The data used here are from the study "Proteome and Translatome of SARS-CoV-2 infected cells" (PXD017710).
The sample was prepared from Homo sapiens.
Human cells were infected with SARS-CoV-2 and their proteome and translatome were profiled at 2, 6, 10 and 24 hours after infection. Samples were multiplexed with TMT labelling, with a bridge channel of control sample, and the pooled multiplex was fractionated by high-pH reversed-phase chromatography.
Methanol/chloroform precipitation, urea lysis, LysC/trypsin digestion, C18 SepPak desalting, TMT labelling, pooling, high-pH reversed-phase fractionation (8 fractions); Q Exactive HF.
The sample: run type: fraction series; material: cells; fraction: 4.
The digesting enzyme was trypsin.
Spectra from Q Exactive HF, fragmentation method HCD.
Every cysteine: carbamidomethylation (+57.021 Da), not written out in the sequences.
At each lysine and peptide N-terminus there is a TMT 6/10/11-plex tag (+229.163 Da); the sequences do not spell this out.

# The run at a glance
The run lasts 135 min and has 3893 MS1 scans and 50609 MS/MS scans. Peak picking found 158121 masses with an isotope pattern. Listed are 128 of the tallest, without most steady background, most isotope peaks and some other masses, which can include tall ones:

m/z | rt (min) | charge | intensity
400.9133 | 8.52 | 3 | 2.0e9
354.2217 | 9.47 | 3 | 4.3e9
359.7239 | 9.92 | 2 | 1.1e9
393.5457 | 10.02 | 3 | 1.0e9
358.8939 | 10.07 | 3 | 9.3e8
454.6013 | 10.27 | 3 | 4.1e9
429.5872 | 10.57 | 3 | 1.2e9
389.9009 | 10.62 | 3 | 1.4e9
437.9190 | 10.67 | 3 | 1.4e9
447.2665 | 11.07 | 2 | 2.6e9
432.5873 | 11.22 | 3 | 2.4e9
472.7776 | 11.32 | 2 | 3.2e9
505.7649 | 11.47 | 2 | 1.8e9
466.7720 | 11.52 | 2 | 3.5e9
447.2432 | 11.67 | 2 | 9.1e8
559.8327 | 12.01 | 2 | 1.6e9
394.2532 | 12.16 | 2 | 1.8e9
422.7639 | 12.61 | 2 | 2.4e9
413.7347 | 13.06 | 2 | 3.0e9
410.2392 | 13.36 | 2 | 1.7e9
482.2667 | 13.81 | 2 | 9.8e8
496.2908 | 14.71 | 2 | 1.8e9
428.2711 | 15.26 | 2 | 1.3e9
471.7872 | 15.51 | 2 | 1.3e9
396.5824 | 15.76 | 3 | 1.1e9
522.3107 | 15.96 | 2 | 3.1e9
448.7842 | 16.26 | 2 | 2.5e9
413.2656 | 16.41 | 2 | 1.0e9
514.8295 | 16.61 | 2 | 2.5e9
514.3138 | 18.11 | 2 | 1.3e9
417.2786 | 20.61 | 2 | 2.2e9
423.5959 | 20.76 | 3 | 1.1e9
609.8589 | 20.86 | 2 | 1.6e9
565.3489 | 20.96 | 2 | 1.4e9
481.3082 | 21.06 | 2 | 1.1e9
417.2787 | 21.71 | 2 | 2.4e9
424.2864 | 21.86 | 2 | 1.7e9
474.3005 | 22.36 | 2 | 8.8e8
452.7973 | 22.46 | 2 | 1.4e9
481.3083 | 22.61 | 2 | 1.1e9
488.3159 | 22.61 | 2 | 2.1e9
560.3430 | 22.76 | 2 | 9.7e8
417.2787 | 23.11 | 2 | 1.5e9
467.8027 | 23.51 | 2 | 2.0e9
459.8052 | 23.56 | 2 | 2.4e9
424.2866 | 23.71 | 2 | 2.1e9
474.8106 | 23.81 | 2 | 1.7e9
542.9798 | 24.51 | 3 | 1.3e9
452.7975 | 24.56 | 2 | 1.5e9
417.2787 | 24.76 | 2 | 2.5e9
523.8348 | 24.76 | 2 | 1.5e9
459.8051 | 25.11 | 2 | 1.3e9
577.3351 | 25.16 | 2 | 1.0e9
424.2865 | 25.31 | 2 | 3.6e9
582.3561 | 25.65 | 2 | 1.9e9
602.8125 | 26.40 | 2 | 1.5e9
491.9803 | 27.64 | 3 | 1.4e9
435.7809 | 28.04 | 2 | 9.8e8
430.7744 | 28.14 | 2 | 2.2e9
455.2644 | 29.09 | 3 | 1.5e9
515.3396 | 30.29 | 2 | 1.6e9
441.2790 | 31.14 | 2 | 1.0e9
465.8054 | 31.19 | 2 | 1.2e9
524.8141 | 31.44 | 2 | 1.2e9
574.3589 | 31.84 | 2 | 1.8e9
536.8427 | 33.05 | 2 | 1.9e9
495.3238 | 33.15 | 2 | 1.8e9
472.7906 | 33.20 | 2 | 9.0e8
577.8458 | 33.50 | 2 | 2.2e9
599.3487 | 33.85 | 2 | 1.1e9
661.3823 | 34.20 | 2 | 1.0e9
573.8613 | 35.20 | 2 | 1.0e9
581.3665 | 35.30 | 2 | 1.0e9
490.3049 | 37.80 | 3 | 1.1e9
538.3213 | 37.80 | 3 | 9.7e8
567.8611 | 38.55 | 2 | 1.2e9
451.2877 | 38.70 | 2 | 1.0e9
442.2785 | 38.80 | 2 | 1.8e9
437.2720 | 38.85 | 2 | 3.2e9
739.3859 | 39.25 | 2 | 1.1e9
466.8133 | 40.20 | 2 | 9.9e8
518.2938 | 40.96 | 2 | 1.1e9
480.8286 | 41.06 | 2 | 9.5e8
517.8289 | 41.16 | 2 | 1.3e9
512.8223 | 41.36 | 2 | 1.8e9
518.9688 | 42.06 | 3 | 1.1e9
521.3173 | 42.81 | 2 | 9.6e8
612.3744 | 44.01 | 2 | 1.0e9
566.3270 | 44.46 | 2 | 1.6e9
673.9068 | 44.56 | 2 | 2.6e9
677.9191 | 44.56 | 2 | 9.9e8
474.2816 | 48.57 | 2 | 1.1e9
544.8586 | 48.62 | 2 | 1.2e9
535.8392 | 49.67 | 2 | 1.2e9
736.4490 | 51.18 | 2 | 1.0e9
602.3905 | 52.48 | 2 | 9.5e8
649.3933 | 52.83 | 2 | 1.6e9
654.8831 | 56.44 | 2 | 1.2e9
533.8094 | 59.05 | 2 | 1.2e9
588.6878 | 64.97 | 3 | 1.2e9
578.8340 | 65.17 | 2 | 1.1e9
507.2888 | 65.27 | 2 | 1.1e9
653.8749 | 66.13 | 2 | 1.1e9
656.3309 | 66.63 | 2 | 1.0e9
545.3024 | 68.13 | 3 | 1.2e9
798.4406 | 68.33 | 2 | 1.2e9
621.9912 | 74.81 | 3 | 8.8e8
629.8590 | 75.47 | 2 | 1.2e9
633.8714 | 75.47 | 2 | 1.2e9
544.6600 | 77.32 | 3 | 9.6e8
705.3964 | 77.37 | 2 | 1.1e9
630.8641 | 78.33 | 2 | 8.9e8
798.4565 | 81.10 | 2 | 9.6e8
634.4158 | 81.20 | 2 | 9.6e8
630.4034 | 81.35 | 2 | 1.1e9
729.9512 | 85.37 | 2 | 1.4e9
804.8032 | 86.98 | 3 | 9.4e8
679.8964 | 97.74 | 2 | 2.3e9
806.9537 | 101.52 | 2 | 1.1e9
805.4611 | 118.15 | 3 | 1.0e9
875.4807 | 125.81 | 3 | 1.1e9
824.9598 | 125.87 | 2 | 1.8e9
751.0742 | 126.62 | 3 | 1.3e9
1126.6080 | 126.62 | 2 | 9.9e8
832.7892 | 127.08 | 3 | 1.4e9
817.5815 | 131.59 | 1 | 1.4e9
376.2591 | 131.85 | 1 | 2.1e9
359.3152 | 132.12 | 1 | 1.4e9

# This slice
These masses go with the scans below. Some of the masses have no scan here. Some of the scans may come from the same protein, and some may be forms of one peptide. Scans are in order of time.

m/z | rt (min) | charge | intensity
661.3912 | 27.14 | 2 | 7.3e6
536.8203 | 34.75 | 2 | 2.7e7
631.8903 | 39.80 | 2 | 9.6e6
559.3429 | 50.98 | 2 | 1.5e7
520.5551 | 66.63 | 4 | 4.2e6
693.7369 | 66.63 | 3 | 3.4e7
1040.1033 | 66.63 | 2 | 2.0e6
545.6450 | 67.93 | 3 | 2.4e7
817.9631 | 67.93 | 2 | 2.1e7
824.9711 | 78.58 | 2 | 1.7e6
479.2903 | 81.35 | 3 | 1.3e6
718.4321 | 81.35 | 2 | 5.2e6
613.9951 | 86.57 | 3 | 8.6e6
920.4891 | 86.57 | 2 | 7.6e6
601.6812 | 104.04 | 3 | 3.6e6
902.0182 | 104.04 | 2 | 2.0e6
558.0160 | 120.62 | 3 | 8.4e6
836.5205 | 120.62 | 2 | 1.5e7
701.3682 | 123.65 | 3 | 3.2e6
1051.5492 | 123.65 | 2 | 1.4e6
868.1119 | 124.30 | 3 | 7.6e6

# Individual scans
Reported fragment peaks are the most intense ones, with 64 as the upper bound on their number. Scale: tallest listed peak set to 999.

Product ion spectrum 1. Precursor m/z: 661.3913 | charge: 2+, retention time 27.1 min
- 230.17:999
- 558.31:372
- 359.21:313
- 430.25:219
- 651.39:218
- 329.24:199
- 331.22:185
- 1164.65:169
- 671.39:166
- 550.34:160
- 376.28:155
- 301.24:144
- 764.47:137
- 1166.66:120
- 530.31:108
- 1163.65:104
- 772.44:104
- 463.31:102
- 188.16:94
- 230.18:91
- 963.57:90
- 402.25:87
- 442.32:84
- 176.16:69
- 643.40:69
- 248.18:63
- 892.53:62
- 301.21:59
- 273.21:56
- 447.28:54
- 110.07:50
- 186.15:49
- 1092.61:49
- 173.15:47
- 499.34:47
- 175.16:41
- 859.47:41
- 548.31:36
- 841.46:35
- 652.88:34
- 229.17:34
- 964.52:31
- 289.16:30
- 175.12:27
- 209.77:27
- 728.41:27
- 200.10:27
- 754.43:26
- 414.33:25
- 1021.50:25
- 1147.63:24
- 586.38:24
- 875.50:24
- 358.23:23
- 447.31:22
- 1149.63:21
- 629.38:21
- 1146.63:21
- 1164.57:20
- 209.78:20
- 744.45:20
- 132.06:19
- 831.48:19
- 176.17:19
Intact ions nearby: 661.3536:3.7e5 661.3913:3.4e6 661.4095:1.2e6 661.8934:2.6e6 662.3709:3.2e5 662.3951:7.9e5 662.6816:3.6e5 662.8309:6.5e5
Fragment matches: {"whole tag": 230.17, "b3": 558.31, "b1": 359.21, "b2": 430.25, "y4": 651.39, "a1": 331.22, "b4": 671.39, "y3": 550.34, "y1": 376.28, "y5": 764.47, "a3": 530.31, "b5": 772.44, "y2": 463.31, "y7": 963.57, "a2": 402.25, "a4": 643.40, "y6": 892.53, "b6": 859.47, "b6-H2O": 841.46, "p-NH3(2+)": 652.88, "internal AQ": 200.10, "b5-H2O": 754.43, "y6-NH3": 875.50, "a5": 744.45, "a6": 831.48}
Hits:
1. EAQLTSSK: very high
Protein: DNA repair protein RAD50 (RAD50, Q92878)

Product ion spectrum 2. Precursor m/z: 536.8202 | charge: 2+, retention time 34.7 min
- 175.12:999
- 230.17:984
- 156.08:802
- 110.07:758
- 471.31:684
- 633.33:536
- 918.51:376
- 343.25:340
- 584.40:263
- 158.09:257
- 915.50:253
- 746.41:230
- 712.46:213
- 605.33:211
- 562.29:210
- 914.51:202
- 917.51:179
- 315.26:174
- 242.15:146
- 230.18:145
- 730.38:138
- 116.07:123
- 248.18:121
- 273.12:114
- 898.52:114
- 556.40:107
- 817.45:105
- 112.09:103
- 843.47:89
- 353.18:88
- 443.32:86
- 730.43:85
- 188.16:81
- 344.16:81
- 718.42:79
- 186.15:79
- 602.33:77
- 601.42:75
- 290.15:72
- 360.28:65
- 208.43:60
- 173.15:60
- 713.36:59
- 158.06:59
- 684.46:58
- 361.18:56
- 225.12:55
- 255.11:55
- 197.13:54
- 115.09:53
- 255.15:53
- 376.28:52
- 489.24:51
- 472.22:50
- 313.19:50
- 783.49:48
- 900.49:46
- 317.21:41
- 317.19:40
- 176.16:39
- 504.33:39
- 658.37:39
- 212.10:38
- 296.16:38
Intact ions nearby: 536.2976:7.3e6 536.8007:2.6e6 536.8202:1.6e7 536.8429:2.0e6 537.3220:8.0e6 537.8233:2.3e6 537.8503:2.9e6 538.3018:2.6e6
Fragment matches: {"y1": 175.12, "whole tag": 230.17, "b2": 471.31, "b1": 343.25, "b3": 584.40, "y1-NH3": 158.09, "b4": 712.46, "a1": 315.26, "y6": 730.38, "y2-NH3": 273.12, "b6": 898.52, "a3": 556.40, "immonium R-NH3": 112.09, "a2": 443.32, "y3-NH3": 344.16, "y5": 602.33, "y2": 290.15, "y6-NH3": 713.36, "a4": 684.46, "y3": 361.18, "y4": 489.24, "y4-NH3": 472.22, "internal LQA": 313.19, "b5": 783.49}
Hits:
1. LQLQADR: very high
Protein: DNA repair protein RAD50 (RAD50, Q92878)

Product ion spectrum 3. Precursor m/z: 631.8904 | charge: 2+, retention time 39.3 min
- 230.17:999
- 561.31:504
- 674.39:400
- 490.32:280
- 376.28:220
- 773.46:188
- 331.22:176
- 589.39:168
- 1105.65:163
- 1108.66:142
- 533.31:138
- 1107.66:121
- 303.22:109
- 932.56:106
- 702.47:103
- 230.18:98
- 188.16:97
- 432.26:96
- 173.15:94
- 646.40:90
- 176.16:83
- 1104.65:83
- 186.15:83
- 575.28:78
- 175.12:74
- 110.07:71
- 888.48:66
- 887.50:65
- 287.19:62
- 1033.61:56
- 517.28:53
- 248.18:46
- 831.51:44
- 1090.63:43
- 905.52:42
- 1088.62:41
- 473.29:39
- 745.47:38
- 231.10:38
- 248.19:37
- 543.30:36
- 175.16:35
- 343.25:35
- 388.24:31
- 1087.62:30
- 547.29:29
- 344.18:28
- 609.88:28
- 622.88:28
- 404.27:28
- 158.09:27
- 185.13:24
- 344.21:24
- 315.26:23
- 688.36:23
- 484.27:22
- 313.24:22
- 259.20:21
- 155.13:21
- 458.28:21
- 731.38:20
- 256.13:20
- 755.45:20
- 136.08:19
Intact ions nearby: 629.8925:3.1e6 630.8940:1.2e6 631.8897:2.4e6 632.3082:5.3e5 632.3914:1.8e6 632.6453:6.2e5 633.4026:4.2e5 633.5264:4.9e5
Fragment matches: {"whole tag": 230.17, "b3": 561.31, "b4": 674.39, "y2": 490.32, "y1": 376.28, "b5": 773.46, "b1": 331.22, "y3": 589.39, "a3": 533.31, "a1": 303.22, "y6": 932.56, "y4": 702.47, "b2": 432.26, "a4": 646.40, "b6": 887.50, "y5": 831.51, "y2-NH3": 473.29, "a5": 745.47, "internal TE": 231.10, "b3-H2O": 543.30, "internal TEL": 344.18, "p-H2O(2+)": 622.88, "a2": 404.27, "b5-H2O": 755.45}
Hits:
1. TTELVNK: very high
Protein: DNA repair protein RAD50 (RAD50, Q92878)

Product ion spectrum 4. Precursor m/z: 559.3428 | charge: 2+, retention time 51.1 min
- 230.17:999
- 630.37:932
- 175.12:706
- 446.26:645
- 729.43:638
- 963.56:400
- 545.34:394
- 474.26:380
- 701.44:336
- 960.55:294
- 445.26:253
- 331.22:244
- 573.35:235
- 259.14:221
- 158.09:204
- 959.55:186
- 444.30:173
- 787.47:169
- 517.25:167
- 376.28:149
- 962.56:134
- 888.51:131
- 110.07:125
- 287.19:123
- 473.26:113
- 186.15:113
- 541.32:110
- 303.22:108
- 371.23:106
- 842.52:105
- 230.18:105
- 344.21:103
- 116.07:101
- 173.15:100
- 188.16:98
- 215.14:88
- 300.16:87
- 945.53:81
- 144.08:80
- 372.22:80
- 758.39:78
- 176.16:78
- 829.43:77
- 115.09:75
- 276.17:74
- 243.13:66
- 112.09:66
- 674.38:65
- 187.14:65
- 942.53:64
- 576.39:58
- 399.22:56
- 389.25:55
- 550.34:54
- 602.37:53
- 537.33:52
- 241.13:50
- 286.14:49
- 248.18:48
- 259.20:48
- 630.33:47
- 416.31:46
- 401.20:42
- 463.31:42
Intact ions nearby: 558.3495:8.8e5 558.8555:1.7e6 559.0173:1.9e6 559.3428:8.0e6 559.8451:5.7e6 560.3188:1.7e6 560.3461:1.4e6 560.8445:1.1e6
Fragment matches: {"whole tag": 230.17, "b4": 630.37, "y1": 175.12, "b5": 729.43, "y5": 545.34, "a5": 701.44, "b1": 331.22, "b3": 573.35, "y2-NH3": 259.14, "y1-NH3": 158.09, "b2": 444.30, "y7": 787.47, "a1": 303.22, "internal GVIT": 371.23, "b6": 842.52, "internal IT": 215.14, "internal LEG": 300.16, "y3-NH3": 372.22, "y2": 276.17, "internal LE": 243.13, "immonium R-NH3": 112.09, "y6": 674.38, "internal IT-CO": 187.14, "internal LEGV": 399.22, "y3": 389.25, "p-H2O(2+)": 550.34, "a4": 602.37, "internal EGV": 286.14, "a2": 416.31}
Hits:
1. TLEGVITR: very high
Protein: DNA repair protein RAD50 (RAD50, Q92878)
Likely also present: GDDLQAIKK, charge 3, m/z 559.02; its peaks: y1 376.28, b3 517.25, b4 630.33, b5 758.39, b6 829.43

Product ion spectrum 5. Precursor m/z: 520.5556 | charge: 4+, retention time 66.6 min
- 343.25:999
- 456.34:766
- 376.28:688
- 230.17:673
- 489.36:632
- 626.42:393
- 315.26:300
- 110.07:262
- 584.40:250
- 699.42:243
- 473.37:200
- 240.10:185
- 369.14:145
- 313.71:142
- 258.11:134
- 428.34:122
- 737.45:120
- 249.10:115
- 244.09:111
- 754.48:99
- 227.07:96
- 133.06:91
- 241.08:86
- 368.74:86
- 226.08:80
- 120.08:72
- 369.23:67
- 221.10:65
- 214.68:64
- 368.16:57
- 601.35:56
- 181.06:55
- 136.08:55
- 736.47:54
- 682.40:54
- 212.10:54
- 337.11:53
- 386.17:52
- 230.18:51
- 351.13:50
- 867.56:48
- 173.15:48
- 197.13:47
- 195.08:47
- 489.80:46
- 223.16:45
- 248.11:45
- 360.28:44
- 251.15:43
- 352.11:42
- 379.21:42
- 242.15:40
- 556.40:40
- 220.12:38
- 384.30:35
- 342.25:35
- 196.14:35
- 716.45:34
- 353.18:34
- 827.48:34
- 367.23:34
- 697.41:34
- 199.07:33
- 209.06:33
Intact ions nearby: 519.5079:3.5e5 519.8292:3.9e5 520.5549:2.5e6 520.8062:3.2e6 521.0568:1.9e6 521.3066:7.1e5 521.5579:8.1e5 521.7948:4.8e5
Fragment matches: {"b1": 343.25, "b2": 456.34, "y1": 376.28, "whole tag": 230.17, "y2": 489.36, "y3": 626.42, "a1": 315.26, "immonium H": 110.07, "b3": 584.40, "b4": 699.42, "internal QE-H2O": 240.10, "y3(2+)": 313.71, "internal QE": 258.11, "a2": 428.34, "y4-NH3": 737.45, "internal QD": 244.09, "y4": 754.48, "y4-NH3(2+)": 369.23, "internal QQE-H2O": 368.16, "y4-H2O": 736.47, "b4-NH3": 682.40, "internal QQE": 386.17, "y5": 867.56, "y6-NH3(2+)": 489.80, "internal HL-CO": 223.16, "internal HL": 251.15, "internal IQH": 379.21, "internal IQ": 242.15, "a3": 556.40, "b5": 827.48}
Hits:
1. LIQDQQEQIQHLK: very high
Protein: DNA repair protein RAD50 (RAD50, Q92878)

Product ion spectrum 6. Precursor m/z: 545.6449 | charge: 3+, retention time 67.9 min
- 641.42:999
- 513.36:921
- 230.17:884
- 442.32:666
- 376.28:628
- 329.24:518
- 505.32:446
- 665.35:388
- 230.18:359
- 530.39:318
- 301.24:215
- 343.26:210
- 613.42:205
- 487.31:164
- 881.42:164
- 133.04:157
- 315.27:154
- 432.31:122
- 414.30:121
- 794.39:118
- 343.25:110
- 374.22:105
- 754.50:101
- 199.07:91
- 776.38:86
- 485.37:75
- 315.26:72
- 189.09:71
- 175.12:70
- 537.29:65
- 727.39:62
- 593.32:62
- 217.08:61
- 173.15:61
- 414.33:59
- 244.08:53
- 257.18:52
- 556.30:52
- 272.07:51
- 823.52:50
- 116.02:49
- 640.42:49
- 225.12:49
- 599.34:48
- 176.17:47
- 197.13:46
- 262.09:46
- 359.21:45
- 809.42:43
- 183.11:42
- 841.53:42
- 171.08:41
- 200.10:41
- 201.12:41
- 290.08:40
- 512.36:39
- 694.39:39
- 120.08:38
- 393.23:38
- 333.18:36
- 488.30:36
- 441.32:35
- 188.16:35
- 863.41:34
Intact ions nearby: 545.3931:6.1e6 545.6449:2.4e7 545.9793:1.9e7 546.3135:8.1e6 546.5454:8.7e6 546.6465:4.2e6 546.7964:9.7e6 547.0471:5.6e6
Fragment matches: {"b4": 641.42, "b3": 513.36, "whole tag": 230.17, "b2": 442.32, "y1": 376.28, "b1": 329.24, "y2": 505.32, "y3": 665.35, "a1": 301.24, "a4": 613.42, "y2-H2O": 487.31, "y5": 881.42, "immonium C(cam)": 133.04, "y4": 794.39, "b5": 754.50, "internal SE-H2O": 199.07, "y4-H2O": 776.38, "a3": 485.37, "internal SE-CO": 189.09, "internal SE": 217.08, "a2": 414.33, "internal EC-H2O": 272.07, "b6-H2O": 823.52, "internal EC-CO": 262.09, "internal LS-H2O": 183.11, "b6": 841.53, "internal AQ": 200.10, "internal LS": 201.12, "internal EC": 290.08, "y3(2+)": 333.18, "y5-H2O": 863.41}
Hits:
1. VIAQLSECEK: very high
Protein: DNA repair protein RAD50 (RAD50, Q92878)

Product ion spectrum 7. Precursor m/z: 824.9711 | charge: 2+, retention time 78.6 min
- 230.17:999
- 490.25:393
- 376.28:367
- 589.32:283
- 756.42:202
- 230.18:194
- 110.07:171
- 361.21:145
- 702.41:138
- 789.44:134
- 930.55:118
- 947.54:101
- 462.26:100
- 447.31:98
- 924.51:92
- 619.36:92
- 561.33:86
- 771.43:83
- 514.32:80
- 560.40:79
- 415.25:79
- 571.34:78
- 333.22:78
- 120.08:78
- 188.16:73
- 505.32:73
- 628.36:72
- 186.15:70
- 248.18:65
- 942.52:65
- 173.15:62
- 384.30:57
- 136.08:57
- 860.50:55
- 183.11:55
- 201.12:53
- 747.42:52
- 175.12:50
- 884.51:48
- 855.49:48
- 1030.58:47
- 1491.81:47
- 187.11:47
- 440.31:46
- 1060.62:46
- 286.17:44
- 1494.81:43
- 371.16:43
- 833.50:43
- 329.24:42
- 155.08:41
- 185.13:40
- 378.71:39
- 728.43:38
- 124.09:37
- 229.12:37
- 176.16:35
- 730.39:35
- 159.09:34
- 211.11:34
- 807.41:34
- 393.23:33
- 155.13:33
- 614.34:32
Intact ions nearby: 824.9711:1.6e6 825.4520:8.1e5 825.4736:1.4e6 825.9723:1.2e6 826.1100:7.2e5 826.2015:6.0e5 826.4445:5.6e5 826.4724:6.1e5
Fragment matches: {"whole tag": 230.17, "b2": 490.25, "y1": 376.28, "b3": 589.32, "b1": 361.21, "b4": 702.41, "b5": 789.44, "y6": 947.54, "a2": 462.26, "y3": 619.36, "a3": 561.33, "b5-H2O": 771.43, "y8-H2O(2+)": 571.34, "a1": 333.22, "y2": 505.32, "y5": 860.50, "y4": 747.42, "b6-H2O": 884.51, "b7": 1030.58, "y7": 1060.62, "y4-NH3": 730.39}
Hits:
1. MEVISLQNEK: very high
Protein: DNA repair protein RAD50 (RAD50, Q92878)

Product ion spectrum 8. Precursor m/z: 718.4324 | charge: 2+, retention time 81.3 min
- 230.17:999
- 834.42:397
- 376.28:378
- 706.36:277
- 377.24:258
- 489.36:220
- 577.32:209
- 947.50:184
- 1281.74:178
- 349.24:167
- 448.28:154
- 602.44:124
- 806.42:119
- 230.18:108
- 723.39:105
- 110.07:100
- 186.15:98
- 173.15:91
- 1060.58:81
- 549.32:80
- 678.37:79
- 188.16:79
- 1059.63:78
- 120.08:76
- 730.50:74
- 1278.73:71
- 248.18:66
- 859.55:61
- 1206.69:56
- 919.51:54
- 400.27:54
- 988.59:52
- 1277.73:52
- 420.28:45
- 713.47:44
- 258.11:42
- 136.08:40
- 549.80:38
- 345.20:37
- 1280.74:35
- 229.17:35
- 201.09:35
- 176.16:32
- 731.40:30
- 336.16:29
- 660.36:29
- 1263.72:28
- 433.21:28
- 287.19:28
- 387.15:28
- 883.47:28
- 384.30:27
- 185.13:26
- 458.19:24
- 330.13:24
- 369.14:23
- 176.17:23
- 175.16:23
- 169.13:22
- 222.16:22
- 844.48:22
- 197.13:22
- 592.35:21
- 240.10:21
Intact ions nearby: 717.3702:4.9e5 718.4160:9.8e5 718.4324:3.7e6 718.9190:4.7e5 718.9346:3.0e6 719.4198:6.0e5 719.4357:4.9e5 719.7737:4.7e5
Fragment matches: {"whole tag": 230.17, "b5": 834.42, "y1": 376.28, "b4": 706.36, "b1": 377.24, "y2": 489.36, "b3": 577.32, "b6": 947.50, "a1": 349.24, "b2": 448.28, "y3": 602.44, "a5": 806.42, "b7": 1060.58, "a3": 549.32, "a4": 678.37, "y7": 1059.63, "immonium F": 120.08, "y4": 730.50, "y5": 859.55, "a6": 919.51, "y6": 988.59, "a2": 420.28, "y4-NH3": 713.47, "internal EQ": 258.11, "internal AE": 201.09, "internal EEQ": 387.15, "internal AEEQ": 458.19, "internal AEE": 330.13, "internal EEQ-H2O": 369.14, "internal EQ-H2O": 240.10}
Hits:
1. FAEEQLLK: very high
Protein: G patch domain-containing protein 4 (GPATCH4, Q5T3I0)

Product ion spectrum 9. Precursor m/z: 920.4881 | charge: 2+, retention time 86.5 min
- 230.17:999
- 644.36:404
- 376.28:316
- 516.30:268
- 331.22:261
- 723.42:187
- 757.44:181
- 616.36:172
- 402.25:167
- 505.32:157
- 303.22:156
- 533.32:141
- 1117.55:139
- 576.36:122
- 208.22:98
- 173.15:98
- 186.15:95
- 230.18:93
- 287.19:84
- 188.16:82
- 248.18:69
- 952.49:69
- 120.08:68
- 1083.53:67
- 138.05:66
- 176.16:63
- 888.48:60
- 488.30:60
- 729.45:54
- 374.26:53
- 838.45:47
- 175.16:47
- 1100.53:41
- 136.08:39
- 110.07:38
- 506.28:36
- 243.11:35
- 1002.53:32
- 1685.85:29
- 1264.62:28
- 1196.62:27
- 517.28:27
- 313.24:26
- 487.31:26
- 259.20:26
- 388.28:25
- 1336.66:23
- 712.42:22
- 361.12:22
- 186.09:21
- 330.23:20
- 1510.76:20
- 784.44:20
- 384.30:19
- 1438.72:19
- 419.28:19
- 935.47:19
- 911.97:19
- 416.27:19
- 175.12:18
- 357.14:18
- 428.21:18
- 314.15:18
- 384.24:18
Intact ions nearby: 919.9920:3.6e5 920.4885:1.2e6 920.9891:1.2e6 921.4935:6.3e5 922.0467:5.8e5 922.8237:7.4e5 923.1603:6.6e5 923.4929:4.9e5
Fragment matches: {"whole tag": 230.17, "b4": 644.36, "y1": 376.28, "b3": 516.30, "b1": 331.22, "y4": 723.42, "b5": 757.44, "a4": 616.36, "b2": 402.25, "y2": 505.32, "a1": 303.22, "b8": 1117.55, "y3": 576.36, "y6": 952.49, "immonium F": 120.08, "y7": 1083.53, "b6": 888.48, "a3": 488.30, "a5": 729.45, "a2": 374.26, "y5": 838.45, "b8-NH3": 1100.53, "internal NQ": 243.11, "b7": 1002.53, "b9": 1264.62, "y8": 1196.62, "y2-H2O": 487.31, "internal MND": 361.12, "internal AN": 186.09, "y10": 1438.72, "y6-NH3": 935.47, "p-NH3(2+)": 911.97, "internal ANQ": 314.15, "b2-H2O": 384.24}
Hits:
1. TANQLMNDFAEK: very high
Protein: DNA repair protein RAD50 (RAD50, Q92878)

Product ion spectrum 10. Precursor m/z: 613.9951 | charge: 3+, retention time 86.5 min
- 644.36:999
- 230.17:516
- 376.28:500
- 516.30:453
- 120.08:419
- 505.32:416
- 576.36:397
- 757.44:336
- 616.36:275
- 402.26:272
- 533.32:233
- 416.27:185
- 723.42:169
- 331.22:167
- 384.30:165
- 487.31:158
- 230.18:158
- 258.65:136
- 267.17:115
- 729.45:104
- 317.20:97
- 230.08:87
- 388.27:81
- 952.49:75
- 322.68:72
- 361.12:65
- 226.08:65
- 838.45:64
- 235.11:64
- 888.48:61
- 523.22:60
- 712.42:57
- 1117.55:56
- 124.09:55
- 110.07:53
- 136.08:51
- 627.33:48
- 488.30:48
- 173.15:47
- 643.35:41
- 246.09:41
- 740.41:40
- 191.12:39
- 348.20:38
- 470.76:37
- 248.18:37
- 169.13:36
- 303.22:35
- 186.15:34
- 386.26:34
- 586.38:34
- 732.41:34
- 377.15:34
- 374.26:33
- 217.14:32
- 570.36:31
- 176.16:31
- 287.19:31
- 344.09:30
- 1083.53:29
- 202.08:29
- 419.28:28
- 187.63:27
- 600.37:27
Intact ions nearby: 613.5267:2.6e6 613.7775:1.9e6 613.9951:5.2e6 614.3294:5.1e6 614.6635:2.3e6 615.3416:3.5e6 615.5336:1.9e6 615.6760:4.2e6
The same neutral mass as scan 9, in a different charge state and at about the same time. The peaks in common include scan 9's b8, y1, y2, y3, y4, y5, y6 and y7.
Fragment matches: {"b4": 644.36, "whole tag": 230.17, "y1": 376.28, "b3": 516.30, "immonium F": 120.08, "y2": 505.32, "y3": 576.36, "b5": 757.44, "a4": 616.36, "b2": 402.26, "y4": 723.42, "b1": 331.22, "y2-H2O": 487.31, "a5": 729.45, "internal ND": 230.08, "y6": 952.49, "internal MND": 361.12, "y5": 838.45, "b6": 888.48, "b8": 1117.55, "b4-NH3": 627.33, "a3": 488.30, "internal MN": 246.09, "b5-NH3": 740.41, "a1": 303.22, "internal NDF": 377.15, "a2": 374.26, "y7": 1083.53, "internal ND-CO": 202.08}
Hits:
1. TANQLMNDFAEK: very high
Protein: DNA repair protein RAD50 (RAD50, Q92878)

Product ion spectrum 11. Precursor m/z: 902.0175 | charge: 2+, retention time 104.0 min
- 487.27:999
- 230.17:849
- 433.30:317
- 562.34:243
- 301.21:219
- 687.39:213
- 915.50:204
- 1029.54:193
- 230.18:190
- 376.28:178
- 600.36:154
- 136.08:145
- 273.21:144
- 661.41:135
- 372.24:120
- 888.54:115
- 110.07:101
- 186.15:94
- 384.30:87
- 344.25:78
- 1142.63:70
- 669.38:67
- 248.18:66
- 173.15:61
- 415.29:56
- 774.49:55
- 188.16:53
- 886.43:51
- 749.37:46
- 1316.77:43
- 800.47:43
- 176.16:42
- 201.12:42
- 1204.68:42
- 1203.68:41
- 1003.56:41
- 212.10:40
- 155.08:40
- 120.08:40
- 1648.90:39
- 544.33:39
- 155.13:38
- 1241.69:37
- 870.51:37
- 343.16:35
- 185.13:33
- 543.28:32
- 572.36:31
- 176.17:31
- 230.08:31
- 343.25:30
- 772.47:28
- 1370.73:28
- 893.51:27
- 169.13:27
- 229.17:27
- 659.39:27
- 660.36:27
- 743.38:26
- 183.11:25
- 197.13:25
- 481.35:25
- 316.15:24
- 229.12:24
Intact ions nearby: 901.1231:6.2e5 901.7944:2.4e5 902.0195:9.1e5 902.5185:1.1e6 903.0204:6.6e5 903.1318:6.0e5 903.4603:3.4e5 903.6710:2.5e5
Fragment matches: {"b3": 487.27, "whole tag": 230.17, "y2": 433.30, "y3": 562.34, "b1": 301.21, "b5": 687.39, "b7": 915.50, "b8": 1029.54, "y1": 376.28, "b4": 600.36, "a1": 273.21, "y4": 661.41, "b2": 372.24, "y6": 888.54, "a2": 344.25, "b9": 1142.63, "b5-H2O": 669.38, "y2-H2O": 415.29, "y5": 774.49, "y10": 1316.77, "b6": 800.47, "internal IS": 201.12, "y9 iso1": 1204.68, "y9": 1203.68, "y7": 1003.56, "y3-H2O": 544.33, "b10": 1241.69, "internal LDN": 343.16, "a4": 572.36, "internal DN": 230.08, "a6": 772.47, "b11": 1370.73, "p-NH3(2+)": 893.51, "a5": 659.39, "internal IS-H2O": 183.11, "internal DIS": 316.15, "internal DI": 229.12}
Hits:
1. AADISLDNLVEGK: very high
Protein: TP53-binding protein 1 (TP53BP1, Q12888)

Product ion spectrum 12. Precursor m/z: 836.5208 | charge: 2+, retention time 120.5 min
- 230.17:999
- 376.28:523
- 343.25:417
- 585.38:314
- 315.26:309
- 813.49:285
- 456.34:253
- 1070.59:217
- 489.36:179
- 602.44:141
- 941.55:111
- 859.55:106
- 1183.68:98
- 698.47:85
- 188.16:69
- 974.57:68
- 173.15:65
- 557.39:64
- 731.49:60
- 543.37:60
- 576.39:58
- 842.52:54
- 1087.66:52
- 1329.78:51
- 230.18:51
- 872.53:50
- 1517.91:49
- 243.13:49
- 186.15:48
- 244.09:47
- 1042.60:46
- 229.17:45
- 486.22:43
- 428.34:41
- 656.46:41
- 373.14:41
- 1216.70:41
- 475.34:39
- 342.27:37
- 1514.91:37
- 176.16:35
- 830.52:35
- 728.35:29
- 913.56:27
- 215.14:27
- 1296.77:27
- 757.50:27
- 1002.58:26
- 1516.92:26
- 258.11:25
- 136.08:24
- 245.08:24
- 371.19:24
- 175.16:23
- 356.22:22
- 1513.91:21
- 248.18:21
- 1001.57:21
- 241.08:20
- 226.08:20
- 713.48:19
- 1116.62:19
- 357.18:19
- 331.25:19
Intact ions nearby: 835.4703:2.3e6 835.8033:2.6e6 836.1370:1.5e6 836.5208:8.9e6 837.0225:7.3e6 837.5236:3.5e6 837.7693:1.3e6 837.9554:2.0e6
Fragment matches: {"whole tag": 230.17, "y1": 376.28, "b1": 343.25, "b3": 585.38, "a1": 315.26, "b5": 813.49, "b2": 456.34, "b7": 1070.59, "y2": 489.36, "y3": 602.44, "b6": 941.55, "y5": 859.55, "b8": 1183.68, "b4": 698.47, "y6": 974.57, "a3": 557.39, "y4": 731.49, "y5-NH3": 842.52, "y7": 1087.66, "y9": 1329.78, "internal LE": 243.13, "internal DQ": 244.09, "a7": 1042.60, "internal ELDQ": 486.22, "a2": 428.34, "internal DQE": 373.14, "y8": 1216.70, "a6": 913.56, "internal LE-CO": 215.14, "b9": 1296.77, "internal QE": 258.11, "internal QEL": 371.19, "internal LEL": 356.22, "y4-H2O": 713.48, "internal LDQ": 357.18}
Hits:
1. ILELDQELIK: very high
Protein: DNA repair protein RAD50 (RAD50, Q92878)
Likely also present: LISLTDENALSGNEELTVK, charge 3, m/z 835.47; its peaks: y2 475.34, b3 543.37, y3 576.39, b4 656.46, b5 757.50, b6 872.53, b7 1001.57

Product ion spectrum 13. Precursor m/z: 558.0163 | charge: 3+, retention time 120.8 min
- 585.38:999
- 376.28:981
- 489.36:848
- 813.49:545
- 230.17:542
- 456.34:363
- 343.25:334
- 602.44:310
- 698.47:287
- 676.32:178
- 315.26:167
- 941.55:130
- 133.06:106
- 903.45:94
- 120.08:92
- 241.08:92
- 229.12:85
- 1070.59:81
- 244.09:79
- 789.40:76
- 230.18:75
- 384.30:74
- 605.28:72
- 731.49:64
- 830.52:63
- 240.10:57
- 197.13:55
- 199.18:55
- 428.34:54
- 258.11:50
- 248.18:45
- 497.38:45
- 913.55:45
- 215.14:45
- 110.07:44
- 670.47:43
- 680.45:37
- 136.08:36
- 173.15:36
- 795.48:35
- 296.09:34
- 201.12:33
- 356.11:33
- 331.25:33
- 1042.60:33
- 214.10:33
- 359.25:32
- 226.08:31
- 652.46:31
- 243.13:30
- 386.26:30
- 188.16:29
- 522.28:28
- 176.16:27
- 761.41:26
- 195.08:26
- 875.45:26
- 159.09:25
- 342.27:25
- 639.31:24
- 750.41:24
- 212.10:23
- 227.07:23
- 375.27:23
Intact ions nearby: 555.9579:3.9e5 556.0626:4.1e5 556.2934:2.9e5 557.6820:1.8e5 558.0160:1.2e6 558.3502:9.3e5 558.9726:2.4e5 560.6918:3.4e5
The same neutral mass as scan 12, at another charge and at about the same time. Shared peaks include that scan's b4, b5, b6, b7, y1, y2, y3 and y4.
Fragment matches: {"b3": 585.38, "y1": 376.28, "y2": 489.36, "b5": 813.49, "whole tag": 230.17, "b2": 456.34, "b1": 343.25, "y3": 602.44, "b4": 698.47, "a1": 315.26, "b6": 941.55, "internal LD": 229.12, "b7": 1070.59, "internal DQ": 244.09, "y4": 731.49, "internal QE-H2O": 240.10, "a2": 428.34, "internal QE": 258.11, "a6": 913.55, "internal LE-CO": 215.14, "a4": 670.47, "b4-H2O": 680.45, "b5-H2O": 795.48, "internal LD-CO": 201.12, "a7": 1042.60, "y1-NH3": 359.25, "internal LE": 243.13}
Hits:
1. ILELDQELIK: very high
Protein: DNA repair protein RAD50 (RAD50, Q92878)

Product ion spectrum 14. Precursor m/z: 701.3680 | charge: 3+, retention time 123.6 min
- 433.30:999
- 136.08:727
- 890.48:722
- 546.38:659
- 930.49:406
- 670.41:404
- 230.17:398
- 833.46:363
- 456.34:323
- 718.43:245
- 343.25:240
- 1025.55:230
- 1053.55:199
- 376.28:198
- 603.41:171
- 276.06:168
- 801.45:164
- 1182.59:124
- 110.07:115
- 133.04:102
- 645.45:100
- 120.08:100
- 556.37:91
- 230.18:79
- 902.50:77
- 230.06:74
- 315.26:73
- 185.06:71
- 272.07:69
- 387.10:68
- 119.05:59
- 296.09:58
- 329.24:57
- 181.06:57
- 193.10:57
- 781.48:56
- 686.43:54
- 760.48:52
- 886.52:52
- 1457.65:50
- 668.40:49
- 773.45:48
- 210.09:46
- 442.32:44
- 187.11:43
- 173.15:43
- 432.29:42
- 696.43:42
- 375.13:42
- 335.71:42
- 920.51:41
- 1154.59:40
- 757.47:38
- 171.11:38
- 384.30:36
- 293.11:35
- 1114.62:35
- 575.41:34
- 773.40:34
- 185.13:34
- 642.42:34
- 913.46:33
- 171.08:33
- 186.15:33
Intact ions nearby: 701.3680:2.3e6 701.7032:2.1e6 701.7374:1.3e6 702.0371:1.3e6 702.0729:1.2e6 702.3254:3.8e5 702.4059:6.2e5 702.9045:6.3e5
Fragment matches: {"y2": 433.30, "immonium Y": 136.08, "b6": 890.48, "y3": 546.38, "whole tag": 230.17, "b5": 833.46, "b2": 456.34, "b4": 718.43, "b1": 343.25, "a7": 1025.55, "b7": 1053.55, "y1": 376.28, "b3": 603.41, "internal CD": 276.06, "b8": 1182.59, "immonium C(cam)": 133.04, "y4": 645.45, "immonium F": 120.08, "y6-H2O": 902.50, "a1": 315.26, "y5": 760.48, "b10": 1457.65, "internal CDV": 375.13, "y6": 920.51, "a8": 1154.59, "internal LG": 171.11, "internal YE": 293.11, "a3": 575.41}
Hits:
1. LLFDDGYECDVLGK: very high
Protein: TP53-binding protein 1 (TP53BP1, Q12888)

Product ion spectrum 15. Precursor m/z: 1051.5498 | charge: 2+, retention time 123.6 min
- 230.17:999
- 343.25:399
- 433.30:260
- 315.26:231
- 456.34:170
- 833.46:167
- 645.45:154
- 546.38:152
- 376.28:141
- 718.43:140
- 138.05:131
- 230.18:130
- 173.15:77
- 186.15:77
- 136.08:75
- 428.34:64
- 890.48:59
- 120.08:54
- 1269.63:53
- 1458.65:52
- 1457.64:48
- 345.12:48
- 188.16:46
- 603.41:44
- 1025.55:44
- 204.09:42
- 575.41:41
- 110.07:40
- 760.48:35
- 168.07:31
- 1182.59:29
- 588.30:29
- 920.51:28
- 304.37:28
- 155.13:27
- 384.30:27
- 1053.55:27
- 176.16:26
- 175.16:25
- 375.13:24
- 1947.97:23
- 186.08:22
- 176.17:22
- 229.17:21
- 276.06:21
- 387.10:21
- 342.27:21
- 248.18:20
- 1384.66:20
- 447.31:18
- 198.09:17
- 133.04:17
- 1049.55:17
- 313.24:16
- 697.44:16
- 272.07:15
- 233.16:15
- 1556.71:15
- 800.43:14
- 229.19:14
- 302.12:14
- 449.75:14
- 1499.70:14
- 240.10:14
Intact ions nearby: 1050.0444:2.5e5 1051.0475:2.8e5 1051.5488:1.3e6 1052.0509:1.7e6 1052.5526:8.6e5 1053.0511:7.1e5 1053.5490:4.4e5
The same neutral mass as scan 14, in a different charge state and at about the same time. Shared peaks include scan 14's b8, b10, y1, y2, y3, y4, y5 and y6.
Fragment matches: {"whole tag": 230.17, "b1": 343.25, "y2": 433.30, "a1": 315.26, "b2": 456.34, "b5": 833.46, "y4": 645.45, "y3": 546.38, "y1": 376.28, "b4": 718.43, "immonium Y": 136.08, "a2": 428.34, "b6": 890.48, "immonium F": 120.08, "y9": 1269.63, "b10 iso1": 1458.65, "b10": 1457.64, "b3": 603.41, "a7": 1025.55, "a3": 575.41, "y5": 760.48, "b8": 1182.59, "y6": 920.51, "b7": 1053.55, "internal CDV": 375.13, "internal CD": 276.06, "y10": 1384.66, "immonium C(cam)": 133.04, "y7": 1049.55, "b11": 1556.71, "y11": 1499.70}
Hits:
1. LLFDDGYECDVLGK: very high
Protein: TP53-binding protein 1 (TP53BP1, Q12888)

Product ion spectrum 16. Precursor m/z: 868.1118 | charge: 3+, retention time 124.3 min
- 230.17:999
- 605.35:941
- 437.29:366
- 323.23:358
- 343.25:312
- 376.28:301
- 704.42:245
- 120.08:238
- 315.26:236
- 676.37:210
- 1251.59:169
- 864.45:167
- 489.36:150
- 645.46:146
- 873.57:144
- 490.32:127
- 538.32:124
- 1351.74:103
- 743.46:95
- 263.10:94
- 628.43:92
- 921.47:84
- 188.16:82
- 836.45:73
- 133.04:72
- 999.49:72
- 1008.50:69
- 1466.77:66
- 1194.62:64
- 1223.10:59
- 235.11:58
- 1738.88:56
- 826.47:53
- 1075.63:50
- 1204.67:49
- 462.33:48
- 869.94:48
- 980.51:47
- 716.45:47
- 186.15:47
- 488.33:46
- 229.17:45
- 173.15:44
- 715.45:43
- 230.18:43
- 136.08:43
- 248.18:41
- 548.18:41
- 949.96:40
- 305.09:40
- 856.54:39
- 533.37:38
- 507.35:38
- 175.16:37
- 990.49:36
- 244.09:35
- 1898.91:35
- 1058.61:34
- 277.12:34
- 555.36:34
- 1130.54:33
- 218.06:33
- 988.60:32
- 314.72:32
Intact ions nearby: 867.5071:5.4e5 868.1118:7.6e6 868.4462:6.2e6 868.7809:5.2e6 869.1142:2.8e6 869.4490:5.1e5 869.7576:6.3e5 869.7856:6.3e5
Fragment matches: {"whole tag": 230.17, "b3": 605.35, "y5(2+)": 437.29, "y3(2+)": 323.23, "b1": 343.25, "y1": 376.28, "b4": 704.42, "immonium F": 120.08, "a1": 315.26, "y9(2+)": 676.37, "b9": 1251.59, "b5": 864.45, "y2": 489.36, "y3": 645.46, "y5": 873.57, "b2": 490.32, "y7(2+)": 538.32, "y9": 1351.74, "y4-NH3": 743.46, "internal FD": 263.10, "y3-NH3": 628.43, "b6": 921.47, "a5": 836.45, "immonium C(cam)": 133.04, "y15(2+)": 999.49, "b7": 1008.50, "y10": 1466.77, "internal FD-CO": 235.11, "y13": 1738.88, "y7": 1075.63, "y8": 1204.67, "a2": 462.33, "y13(2+)": 869.94, "a7": 980.51, "y14(2+)": 949.96, "internal CGS": 305.09, "y5-NH3": 856.54, "b7-H2O": 990.49, "internal QD": 244.09, "y14": 1898.91, "y7-NH3": 1058.61, "internal FE": 277.12, "y17(2+)": 1130.54, "internal CG": 218.06, "y6": 988.60, "y3-NH3(2+)": 314.72}
Hits:
1. LFDVCGSQDFESDLDRLK: very high
Protein: DNA repair protein RAD50 (RAD50, Q92878)

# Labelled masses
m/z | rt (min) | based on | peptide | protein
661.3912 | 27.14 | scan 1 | EAQLTSSK | RAD50
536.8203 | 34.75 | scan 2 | LQLQADR | RAD50
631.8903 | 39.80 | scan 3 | TTELVNK | RAD50
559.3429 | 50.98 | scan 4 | TLEGVITR | RAD50
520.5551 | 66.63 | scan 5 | LIQDQQEQIQHLK | RAD50
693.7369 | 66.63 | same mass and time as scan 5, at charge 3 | LIQDQQEQIQHLK | RAD50
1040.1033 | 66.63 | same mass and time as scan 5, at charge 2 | LIQDQQEQIQHLK | RAD50
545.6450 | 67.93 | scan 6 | VIAQLSECEK | RAD50
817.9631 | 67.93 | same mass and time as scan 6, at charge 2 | VIAQLSECEK | RAD50
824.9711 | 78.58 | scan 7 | MEVISLQNEK | RAD50
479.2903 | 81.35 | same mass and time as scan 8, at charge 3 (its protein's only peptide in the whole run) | FAEEQLLK | GPATCH4 (rests on one peptide)
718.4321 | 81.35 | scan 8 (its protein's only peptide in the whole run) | FAEEQLLK | GPATCH4 (rests on one peptide)
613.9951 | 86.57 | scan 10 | TANQLMNDFAEK | RAD50
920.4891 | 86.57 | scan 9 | TANQLMNDFAEK | RAD50
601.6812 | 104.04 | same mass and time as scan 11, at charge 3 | AADISLDNLVEGK | TP53BP1
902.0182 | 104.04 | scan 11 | AADISLDNLVEGK | TP53BP1
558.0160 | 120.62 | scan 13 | ILELDQELIK | RAD50
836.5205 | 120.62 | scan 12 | ILELDQELIK | RAD50
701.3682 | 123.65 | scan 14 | LLFDDGYECDVLGK | TP53BP1
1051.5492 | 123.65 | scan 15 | LLFDDGYECDVLGK | TP53BP1
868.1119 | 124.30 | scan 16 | LFDVCGSQDFESDLDRLK | RAD50

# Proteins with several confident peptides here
- Scans 1, 2, 3, 4, 5, 6, 7, 9, 10, 12, 13 and 16: 10 peptides of DNA repair protein RAD50 (RAD50, Q92878). These scans cover residues 113-120, 231-238, 353-359, 410-421, 474-483, 502-511, 629-646, 852-864, 983-992 and 1113-1119 of its 1312 residues.
- Scans 11, 14 and 15: 2 peptides of TP53-binding protein 1 (TP53BP1, Q12888). These scans cover residues 1517-1530 and 1614-1626 of its 1972 residues.